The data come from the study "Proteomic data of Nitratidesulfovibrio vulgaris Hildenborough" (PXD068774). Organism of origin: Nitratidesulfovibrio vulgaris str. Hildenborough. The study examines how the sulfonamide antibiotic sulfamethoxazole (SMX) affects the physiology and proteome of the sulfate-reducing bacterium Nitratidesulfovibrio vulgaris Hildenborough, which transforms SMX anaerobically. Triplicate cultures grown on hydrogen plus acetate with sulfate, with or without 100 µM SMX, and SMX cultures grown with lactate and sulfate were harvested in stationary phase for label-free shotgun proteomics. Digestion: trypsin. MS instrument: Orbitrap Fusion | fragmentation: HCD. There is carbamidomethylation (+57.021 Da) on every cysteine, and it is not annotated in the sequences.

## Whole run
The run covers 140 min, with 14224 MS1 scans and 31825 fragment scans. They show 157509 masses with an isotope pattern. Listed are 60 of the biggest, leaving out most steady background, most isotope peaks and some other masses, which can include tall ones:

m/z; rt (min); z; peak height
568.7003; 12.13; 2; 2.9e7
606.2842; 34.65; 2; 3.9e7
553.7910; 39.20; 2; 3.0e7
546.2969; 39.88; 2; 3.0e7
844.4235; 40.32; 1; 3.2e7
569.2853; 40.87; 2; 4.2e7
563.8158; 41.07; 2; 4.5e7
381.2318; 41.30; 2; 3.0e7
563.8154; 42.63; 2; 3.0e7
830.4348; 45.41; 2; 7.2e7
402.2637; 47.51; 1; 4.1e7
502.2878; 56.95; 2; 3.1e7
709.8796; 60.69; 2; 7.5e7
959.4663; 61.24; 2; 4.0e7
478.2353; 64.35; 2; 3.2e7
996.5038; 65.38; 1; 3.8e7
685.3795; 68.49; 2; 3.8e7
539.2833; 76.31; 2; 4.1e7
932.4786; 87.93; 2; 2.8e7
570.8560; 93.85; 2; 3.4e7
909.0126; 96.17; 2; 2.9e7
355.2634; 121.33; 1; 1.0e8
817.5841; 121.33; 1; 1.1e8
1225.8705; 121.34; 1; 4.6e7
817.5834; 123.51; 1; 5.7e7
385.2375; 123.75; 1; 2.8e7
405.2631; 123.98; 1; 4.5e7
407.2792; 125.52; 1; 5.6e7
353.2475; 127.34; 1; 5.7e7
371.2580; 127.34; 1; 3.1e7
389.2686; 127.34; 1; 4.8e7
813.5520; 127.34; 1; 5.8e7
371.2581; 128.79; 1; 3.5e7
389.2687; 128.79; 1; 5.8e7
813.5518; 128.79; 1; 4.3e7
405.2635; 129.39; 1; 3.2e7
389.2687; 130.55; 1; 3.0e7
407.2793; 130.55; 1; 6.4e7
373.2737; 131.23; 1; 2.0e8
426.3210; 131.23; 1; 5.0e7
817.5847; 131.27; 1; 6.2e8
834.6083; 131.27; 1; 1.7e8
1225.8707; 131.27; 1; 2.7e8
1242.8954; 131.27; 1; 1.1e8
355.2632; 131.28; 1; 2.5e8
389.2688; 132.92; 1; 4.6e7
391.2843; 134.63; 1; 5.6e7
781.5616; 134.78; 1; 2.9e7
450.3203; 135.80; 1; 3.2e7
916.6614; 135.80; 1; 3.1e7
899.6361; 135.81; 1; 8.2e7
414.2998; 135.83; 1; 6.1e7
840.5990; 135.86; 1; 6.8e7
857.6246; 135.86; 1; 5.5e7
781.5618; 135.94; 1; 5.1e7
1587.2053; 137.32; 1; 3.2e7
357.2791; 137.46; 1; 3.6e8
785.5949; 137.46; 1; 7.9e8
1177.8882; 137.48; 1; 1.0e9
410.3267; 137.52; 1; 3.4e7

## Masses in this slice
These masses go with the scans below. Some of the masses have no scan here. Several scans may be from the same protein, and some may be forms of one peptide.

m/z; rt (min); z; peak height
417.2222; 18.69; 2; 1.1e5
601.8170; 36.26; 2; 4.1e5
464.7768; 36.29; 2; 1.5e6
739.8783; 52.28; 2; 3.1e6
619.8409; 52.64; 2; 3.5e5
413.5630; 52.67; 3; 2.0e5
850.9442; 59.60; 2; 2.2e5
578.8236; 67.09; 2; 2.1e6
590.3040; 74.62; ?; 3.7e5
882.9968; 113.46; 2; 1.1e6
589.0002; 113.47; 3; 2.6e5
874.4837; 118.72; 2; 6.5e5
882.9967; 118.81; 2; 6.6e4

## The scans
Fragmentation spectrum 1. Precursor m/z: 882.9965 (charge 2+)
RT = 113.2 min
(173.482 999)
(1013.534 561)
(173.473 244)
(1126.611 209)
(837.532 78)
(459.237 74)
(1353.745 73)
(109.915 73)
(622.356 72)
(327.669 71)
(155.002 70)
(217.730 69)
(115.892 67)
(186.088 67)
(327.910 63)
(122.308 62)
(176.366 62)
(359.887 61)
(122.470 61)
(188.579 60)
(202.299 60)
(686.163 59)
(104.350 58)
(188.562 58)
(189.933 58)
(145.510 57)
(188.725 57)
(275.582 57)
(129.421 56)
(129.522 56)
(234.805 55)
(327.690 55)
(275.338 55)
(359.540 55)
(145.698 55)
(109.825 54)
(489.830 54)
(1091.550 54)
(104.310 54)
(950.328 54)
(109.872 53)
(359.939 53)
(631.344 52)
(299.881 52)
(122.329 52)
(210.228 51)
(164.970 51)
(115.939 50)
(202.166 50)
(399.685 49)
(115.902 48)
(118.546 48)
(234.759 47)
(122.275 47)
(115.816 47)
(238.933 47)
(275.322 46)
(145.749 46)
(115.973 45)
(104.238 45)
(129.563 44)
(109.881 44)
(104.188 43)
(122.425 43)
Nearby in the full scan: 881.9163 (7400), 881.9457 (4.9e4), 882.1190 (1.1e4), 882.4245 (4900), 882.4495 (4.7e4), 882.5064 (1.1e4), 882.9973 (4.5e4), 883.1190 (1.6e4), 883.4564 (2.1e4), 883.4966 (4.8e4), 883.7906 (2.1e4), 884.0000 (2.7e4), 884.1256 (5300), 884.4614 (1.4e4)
What each peak is: b2 (186.09), b6-NH3 (622.36), y5 (631.34), y9 (1013.53), y10 (1126.61), y12 (1353.75)
Putative IDs:
#1 QGIINILPAVDELVDR (90%)
From: Outer membrane protein assembly factor BamA (bamA, Q729H8)

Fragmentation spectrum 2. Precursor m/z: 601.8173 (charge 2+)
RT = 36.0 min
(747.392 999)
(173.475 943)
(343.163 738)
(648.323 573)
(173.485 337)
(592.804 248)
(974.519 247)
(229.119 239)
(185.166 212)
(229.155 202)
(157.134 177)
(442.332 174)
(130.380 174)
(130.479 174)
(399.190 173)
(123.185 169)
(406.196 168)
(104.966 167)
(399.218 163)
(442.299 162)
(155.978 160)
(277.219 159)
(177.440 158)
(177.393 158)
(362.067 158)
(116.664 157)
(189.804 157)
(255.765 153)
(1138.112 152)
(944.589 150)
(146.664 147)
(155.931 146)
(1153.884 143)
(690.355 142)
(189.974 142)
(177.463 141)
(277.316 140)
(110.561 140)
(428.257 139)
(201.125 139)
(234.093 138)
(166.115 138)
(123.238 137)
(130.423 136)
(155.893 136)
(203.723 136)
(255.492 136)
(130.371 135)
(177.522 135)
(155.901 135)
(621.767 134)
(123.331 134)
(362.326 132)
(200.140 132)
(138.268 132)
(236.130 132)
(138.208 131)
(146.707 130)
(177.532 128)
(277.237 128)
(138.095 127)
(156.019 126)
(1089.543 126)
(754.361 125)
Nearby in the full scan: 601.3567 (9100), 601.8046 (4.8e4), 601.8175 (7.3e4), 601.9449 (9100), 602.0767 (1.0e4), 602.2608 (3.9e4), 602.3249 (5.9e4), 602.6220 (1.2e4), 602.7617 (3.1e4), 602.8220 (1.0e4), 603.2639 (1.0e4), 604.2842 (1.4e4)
What each peak is: a2 (201.13), b2 (229.12), b3 (343.16), y4 (406.20), y6 (648.32), y7 (747.39), y9 (974.52), y10 (1089.54)
Putative IDs:
#1 IDNIVIEGSDK (99%)
From: Outer membrane protein assembly factor BamA (bamA, Q729H8)

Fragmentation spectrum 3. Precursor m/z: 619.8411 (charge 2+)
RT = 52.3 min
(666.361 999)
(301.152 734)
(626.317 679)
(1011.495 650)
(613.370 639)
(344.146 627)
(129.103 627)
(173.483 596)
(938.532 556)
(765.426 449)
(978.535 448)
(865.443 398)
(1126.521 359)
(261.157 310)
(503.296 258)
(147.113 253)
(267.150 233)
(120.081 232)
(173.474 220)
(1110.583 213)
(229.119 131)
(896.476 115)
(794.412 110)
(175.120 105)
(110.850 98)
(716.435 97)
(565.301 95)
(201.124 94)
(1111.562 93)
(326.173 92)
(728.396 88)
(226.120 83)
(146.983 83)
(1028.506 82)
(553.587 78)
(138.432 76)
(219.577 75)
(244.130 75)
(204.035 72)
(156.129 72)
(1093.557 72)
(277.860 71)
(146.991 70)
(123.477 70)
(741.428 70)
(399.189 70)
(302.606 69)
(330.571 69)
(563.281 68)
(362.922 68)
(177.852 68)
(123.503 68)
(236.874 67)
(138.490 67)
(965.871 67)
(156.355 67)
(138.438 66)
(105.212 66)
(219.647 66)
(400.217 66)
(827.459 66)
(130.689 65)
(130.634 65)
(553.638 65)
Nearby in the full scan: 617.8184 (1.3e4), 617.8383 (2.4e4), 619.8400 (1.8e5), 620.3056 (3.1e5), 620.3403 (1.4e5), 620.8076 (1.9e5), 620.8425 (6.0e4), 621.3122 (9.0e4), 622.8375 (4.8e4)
What each peak is: y1-H2O (129.10), y1 (147.11), y2-NH3 (244.13), y2 (261.16), b3 (301.15), DPI internal (326.17), PIDPAA internal (565.30), y6 (613.37), b6 (626.32), y7 (728.40), b8 (794.41), b9 (865.44), y9 (938.53), b10 (978.54), y11-NH3 (1093.56), y11 (1110.58)
Putative IDs:
#1 KGDPIDPAAINK (99%)
From: Outer membrane protein assembly factor BamA (bamA, Q729H8)
Probable second peptide in the scan: LDDMVYSQLR, charge 2, m/z 620.31; its peaks: y1 (175.12), b2 (229.12), b3 (344.15), y4 (503.30), y5 (666.36), y6 (765.43), y8 (1011.50), y9 (1126.52)

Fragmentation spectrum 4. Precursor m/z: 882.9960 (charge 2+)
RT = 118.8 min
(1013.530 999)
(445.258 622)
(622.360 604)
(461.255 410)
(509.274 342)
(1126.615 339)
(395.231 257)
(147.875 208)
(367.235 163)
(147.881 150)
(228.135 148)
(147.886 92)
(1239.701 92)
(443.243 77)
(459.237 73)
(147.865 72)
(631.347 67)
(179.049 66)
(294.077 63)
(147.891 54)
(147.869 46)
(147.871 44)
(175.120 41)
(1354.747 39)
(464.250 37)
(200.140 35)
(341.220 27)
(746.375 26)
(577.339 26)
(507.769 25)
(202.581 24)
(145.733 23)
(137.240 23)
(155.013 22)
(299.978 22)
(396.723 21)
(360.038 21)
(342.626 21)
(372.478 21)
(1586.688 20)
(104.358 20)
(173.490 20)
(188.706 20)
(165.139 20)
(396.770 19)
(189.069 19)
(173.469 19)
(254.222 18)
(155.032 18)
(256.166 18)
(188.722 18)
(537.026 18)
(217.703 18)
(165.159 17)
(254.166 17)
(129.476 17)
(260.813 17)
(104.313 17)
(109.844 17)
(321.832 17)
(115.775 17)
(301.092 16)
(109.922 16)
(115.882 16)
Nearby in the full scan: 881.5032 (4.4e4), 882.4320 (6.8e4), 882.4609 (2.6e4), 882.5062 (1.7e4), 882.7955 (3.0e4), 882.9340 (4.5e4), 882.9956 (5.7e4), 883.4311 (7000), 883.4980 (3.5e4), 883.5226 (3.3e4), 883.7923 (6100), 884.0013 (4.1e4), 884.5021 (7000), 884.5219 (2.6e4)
The same precursor as scan 1, but 6 min later. Shared peaks include that scan's y5, y9 and y10.
What each peak is: y1 (175.12), IN-CO internal (200.14), IN internal (228.14), IIN internal (341.22), b4-NH3 (395.23), b5-NH3 (509.27), b6-NH3 (622.36), y5 (631.35), y6 (746.38), y9 (1013.53), y10 (1126.62), y11 (1239.70)
Putative IDs:
#1 QGIINILPAVDELVDR (90%)
From: Outer membrane protein assembly factor BamA (bamA, Q729H8)

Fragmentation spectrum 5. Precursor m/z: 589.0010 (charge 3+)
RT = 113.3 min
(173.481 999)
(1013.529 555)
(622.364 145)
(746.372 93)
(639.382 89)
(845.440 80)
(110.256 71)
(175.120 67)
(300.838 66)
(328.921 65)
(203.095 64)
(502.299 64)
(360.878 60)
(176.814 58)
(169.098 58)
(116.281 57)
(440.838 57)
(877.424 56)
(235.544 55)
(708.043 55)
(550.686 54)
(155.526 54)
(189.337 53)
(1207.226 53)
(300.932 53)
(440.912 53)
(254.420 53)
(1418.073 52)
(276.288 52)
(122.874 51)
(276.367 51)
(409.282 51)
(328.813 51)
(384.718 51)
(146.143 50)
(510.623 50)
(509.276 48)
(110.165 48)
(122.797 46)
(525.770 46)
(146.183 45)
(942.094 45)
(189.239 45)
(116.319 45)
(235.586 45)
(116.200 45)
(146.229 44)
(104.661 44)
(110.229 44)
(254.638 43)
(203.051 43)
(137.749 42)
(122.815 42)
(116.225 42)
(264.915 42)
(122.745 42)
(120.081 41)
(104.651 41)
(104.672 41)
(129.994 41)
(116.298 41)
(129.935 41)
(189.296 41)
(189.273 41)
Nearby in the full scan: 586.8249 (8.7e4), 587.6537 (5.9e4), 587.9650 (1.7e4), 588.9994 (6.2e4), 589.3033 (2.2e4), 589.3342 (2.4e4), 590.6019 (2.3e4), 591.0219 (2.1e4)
Same neutral mass as scan 4, in a different charge state, but 6 min earlier. The peaks in common include that scan's y1, y6 and y9.
What each peak is: y1 (175.12), y4 (502.30), b5-NH3 (509.28), b6-NH3 (622.36), b6 (639.38), y6 (746.37), y7 (845.44), y9 (1013.53)
Putative IDs:
#1 QGIINILPAVDELVDR (90%)
From: Outer membrane protein assembly factor BamA (bamA, Q729H8)

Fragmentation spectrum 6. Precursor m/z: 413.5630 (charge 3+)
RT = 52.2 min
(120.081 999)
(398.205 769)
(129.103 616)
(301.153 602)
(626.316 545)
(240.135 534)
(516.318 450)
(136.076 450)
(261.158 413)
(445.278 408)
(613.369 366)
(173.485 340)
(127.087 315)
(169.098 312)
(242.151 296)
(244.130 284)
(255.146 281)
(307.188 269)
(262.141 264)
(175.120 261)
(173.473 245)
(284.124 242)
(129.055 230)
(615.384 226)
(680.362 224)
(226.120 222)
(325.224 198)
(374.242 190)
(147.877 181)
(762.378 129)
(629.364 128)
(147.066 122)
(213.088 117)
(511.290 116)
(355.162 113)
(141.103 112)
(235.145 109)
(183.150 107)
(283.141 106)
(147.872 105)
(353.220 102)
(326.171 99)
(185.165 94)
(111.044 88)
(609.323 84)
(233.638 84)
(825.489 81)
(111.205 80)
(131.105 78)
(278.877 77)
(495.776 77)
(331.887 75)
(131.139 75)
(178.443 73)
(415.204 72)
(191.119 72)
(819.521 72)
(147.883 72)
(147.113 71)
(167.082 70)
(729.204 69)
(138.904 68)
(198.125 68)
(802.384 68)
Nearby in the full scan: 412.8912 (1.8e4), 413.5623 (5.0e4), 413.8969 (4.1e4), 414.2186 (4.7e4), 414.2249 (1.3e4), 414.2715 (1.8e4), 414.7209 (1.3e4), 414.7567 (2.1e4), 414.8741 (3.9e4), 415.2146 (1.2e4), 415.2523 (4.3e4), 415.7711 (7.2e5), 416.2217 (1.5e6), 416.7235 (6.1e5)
The same neutral mass as scan 3, in a different charge state and at about the same time. Recurring here: scan 3's b3, b6, y1, y2 and y6.
What each peak is: y1-H2O (129.10), y1 (147.11), b2-NH3 (169.10), PAA internal (240.14), y2-NH3 (244.13), y2 (261.16), b3-H2O (283.14), b3-NH3 (284.12), b3 (301.15), y6++ (307.19), DPI internal (326.17), PAAI internal (353.22), DPAA internal (355.16), y3 (374.24), b4 (398.21), y4 (445.28), b5 (511.29), y5 (516.32), y6 (613.37), b6 (626.32)
Putative IDs:
#1 KGDPIDPAAINK (99%)
From: Outer membrane protein assembly factor BamA (bamA, Q729H8)

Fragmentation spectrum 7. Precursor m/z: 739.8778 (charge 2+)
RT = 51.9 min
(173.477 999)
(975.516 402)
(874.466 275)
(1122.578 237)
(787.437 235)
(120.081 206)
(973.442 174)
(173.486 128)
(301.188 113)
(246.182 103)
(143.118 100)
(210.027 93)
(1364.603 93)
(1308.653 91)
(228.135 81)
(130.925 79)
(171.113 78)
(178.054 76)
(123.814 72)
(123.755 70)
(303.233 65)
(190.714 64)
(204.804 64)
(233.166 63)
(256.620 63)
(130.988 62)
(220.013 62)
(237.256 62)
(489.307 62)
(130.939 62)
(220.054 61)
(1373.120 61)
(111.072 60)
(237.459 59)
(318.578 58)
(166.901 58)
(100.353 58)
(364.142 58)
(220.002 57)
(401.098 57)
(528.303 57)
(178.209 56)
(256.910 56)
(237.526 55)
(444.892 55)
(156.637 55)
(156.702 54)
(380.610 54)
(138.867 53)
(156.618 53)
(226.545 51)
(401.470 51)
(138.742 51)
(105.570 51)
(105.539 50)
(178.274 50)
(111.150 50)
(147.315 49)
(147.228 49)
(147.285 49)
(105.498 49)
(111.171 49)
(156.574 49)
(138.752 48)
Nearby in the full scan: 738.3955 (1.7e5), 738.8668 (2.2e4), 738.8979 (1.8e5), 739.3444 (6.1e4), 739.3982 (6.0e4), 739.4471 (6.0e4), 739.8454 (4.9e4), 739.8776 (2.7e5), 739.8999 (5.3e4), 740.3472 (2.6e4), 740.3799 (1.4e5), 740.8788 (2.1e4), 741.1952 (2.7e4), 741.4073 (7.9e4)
What each peak is: imm(F) (120.08), a2 (143.12), b2 (171.11), b3 (228.14), y2 (246.18), y5-NH3 (528.30), y8 (787.44), y9 (874.47), y10 (975.52), y11 (1122.58), y13 (1308.65)
Putative IDs:
#1 VAGEFTSGNAIADVK (99%)
From: Outer membrane protein assembly factor BamA (bamA, Q729H8)

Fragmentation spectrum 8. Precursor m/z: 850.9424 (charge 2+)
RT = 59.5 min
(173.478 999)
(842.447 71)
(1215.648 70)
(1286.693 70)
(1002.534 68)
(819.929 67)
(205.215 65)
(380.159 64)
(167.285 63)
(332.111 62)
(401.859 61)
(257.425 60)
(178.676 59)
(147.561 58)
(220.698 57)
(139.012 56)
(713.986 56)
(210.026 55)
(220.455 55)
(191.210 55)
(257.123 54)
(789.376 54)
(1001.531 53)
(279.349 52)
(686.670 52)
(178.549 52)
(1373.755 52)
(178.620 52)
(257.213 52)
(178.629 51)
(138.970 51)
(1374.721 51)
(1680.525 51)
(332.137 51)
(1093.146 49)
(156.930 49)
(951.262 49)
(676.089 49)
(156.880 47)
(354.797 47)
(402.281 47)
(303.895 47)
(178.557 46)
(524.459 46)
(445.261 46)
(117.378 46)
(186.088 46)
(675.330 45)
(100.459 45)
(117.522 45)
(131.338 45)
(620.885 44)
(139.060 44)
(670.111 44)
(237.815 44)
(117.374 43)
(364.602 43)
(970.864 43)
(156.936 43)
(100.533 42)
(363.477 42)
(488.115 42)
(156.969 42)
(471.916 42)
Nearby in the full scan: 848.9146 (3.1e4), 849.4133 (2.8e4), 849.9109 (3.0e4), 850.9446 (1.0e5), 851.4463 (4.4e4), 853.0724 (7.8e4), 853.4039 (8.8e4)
What each peak is: b2 (186.09), b3 (257.12), y6 (675.33), y7 (789.38), precursor-NH3++ (842.45), y9 (1001.53), y11 (1215.65), y12 (1286.69)
Putative IDs:
#1 QGAASATLVLNVEEGNK (90%)
From: Outer membrane protein assembly factor BamA (bamA, Q729H8)

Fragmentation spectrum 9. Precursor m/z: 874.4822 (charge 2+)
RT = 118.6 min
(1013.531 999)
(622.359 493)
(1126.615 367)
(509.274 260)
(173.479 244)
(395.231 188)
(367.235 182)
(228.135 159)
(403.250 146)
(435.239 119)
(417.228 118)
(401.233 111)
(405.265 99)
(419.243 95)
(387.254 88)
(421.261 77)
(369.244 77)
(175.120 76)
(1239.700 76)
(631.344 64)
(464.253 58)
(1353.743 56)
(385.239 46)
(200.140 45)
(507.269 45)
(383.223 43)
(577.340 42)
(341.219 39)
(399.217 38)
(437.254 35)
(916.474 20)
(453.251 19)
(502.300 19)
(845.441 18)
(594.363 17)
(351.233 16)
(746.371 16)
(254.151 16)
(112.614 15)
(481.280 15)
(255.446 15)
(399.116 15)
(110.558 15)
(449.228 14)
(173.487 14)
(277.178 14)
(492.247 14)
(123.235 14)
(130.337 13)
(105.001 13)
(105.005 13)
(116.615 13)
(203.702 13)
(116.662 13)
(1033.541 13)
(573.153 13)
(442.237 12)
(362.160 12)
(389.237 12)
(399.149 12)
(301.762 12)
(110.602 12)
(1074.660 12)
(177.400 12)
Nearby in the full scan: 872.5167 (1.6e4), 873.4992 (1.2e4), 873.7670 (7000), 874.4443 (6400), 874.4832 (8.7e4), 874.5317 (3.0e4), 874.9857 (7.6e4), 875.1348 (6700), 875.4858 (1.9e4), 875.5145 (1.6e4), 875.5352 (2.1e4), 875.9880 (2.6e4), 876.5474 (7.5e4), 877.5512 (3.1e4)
Relative to scan 4, the neutral mass is about 17.03 Da lighter. Recurring here: that scan's y1, y5, y6, y9, y10 and y11.
What each peak is: y1 (175.12), IN-CO internal (200.14), IN internal (228.14), a3 (254.15), IIN internal (341.22), a4 (367.24), b4 (395.23), a5 (481.28), b5-NH3 (492.25), y4 (502.30), y9++ (507.27), b5 (509.27), a6 (594.36), b6 (622.36), y5 (631.34), y6 (746.37), y7 (845.44), y8 (916.47), y9 (1013.53), y10 (1126.62), y11 (1239.70), y12 (1353.74)
Putative IDs:
#1 [Gln->pyro-Glu]-QGIINILPAVDELVDR (99%)
From: Outer membrane protein assembly factor BamA (bamA, Q729H8)

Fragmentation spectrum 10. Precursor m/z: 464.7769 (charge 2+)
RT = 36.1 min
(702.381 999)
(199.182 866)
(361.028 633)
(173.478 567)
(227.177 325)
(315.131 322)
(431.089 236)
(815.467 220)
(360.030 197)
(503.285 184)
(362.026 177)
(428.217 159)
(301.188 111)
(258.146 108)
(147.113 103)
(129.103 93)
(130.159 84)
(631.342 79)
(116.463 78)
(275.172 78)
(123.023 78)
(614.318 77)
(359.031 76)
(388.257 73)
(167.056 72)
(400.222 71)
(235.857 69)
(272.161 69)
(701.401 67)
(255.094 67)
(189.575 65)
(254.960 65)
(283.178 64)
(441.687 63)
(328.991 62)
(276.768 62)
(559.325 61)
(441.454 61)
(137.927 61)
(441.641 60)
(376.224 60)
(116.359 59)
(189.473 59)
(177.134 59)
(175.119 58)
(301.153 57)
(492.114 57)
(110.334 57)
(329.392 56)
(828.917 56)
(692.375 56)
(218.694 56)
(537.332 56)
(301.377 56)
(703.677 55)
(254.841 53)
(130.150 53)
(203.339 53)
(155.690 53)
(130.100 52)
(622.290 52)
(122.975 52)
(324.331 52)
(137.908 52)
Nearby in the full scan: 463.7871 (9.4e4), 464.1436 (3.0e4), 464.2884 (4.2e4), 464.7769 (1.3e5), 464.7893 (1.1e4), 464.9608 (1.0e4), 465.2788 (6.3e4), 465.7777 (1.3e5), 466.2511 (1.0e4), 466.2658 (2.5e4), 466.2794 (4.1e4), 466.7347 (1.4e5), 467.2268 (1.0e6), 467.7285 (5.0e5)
What each peak is: y1-H2O (129.10), y1 (147.11), a2 (199.18), b2 (227.18), y2-NH3 (258.15), y2 (275.17), AQD internal (315.13), y3 (388.26), LAQD internal (428.22), y4 (503.29), y5-NH3 (614.32), y5 (631.34), y6 (702.38), y7 (815.47)
Putative IDs:
#1 LLAQDLQK (99%)
From: Outer membrane protein assembly factor BamA (bamA, Q729H8)

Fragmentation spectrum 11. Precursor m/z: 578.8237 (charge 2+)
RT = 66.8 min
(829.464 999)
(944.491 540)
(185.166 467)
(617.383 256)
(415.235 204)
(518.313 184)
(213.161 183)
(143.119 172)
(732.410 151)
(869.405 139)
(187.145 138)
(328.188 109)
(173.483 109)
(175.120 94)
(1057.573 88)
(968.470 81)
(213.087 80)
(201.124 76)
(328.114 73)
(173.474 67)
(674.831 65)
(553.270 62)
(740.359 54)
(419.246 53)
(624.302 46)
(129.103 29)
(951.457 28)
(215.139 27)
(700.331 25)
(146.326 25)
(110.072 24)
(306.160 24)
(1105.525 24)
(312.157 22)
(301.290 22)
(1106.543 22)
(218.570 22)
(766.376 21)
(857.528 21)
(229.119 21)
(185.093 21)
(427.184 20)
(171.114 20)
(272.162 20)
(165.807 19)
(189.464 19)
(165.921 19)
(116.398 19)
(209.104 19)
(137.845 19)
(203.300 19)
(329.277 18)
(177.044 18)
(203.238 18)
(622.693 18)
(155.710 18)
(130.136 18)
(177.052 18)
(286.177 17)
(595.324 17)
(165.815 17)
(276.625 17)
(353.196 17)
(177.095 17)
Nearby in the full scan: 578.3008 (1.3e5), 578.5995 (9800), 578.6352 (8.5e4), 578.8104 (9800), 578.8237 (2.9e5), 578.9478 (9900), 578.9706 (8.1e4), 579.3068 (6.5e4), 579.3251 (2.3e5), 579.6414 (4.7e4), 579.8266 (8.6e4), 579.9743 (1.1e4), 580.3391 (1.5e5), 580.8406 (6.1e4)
What each peak is: y1 (175.12), DP-CO internal (185.09), a2 (185.17), LD-CO internal (201.12), DP internal (213.09), b2 (213.16), LD internal (229.12), y2 (306.16), PDV internal (312.16), DPD internal (328.11), b3 (328.19), y7++ (415.24), y3 (419.25), DPDV internal (427.18), y4 (518.31), y5 (617.38), y6 (732.41), y7 (829.46), y8 (944.49), y9 (1057.57)
Putative IDs:
#1 VLDPDVVLMR (99%)
From: Outer membrane protein assembly factor BamA (bamA, Q729H8)
Probable second peptide in the scan: GITIATAHVEYETATR, charge 3, m/z 578.30; its peaks: b2 (171.11), b3 (272.16), y6 (740.36), y7 (869.41), y8 (968.47), y9 (1105.53)

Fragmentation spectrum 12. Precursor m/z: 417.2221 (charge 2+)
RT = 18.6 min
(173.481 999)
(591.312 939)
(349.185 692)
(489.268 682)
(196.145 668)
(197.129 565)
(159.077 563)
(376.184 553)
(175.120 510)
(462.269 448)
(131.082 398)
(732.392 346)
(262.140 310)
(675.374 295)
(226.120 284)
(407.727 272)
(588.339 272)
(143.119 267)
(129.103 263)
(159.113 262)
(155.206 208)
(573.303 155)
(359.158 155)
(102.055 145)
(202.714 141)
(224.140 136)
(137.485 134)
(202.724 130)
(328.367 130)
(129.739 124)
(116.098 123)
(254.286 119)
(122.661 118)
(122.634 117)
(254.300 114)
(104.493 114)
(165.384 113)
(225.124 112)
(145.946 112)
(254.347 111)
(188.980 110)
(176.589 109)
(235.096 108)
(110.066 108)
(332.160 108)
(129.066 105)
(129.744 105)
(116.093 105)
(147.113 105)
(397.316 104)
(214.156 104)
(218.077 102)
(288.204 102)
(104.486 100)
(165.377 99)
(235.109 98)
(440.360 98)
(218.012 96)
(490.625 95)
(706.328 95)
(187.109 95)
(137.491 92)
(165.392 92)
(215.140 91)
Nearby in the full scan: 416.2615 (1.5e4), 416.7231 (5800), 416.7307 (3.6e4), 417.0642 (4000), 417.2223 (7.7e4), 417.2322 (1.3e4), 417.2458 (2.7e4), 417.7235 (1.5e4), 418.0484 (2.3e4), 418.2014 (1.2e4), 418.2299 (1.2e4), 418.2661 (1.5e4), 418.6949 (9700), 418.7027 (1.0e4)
What each peak is: y1-H2O (129.10), a2 (131.08), y1 (147.11), b2 (159.08), y2 (262.14), y3-NH3 (359.16), y3 (376.18), y4 (489.27), y5 (588.34), y6 (675.37), y7 (732.39)
Putative IDs:
#1 TGSVLNDK (99%)
From: Outer membrane protein assembly factor BamA (bamA, Q729H8)

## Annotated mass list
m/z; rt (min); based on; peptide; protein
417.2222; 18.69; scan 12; TGSVLNDK; bamA
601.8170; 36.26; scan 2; IDNIVIEGSDK; bamA
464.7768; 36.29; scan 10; LLAQDLQK; bamA
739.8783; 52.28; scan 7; VAGEFTSGNAIADVK; bamA
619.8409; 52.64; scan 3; KGDPIDPAAINK; bamA
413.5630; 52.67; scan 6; KGDPIDPAAINK; bamA
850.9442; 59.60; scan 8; QGAASATLVLNVEEGNK; bamA
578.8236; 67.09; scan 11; VLDPDVVLMR; bamA
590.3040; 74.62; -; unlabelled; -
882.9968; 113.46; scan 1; QGIINILPAVDELVDR; bamA
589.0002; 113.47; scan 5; QGIINILPAVDELVDR; bamA
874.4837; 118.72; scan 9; [Gln->pyro-Glu]-QGIINILPAVDELVDR; bamA
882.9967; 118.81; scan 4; QGIINILPAVDELVDR; bamA

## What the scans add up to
- Scans 1, 2, 3, 4, 5, 6, 7, 8, 9, 10, 11 and 12: 8 peptides of Outer membrane protein assembly factor BamA (bamA, Q729H8). These scans cover residues 35-65, 71-80, 85-96, 133-143, 157-172 and 195-211 of its 791 residues.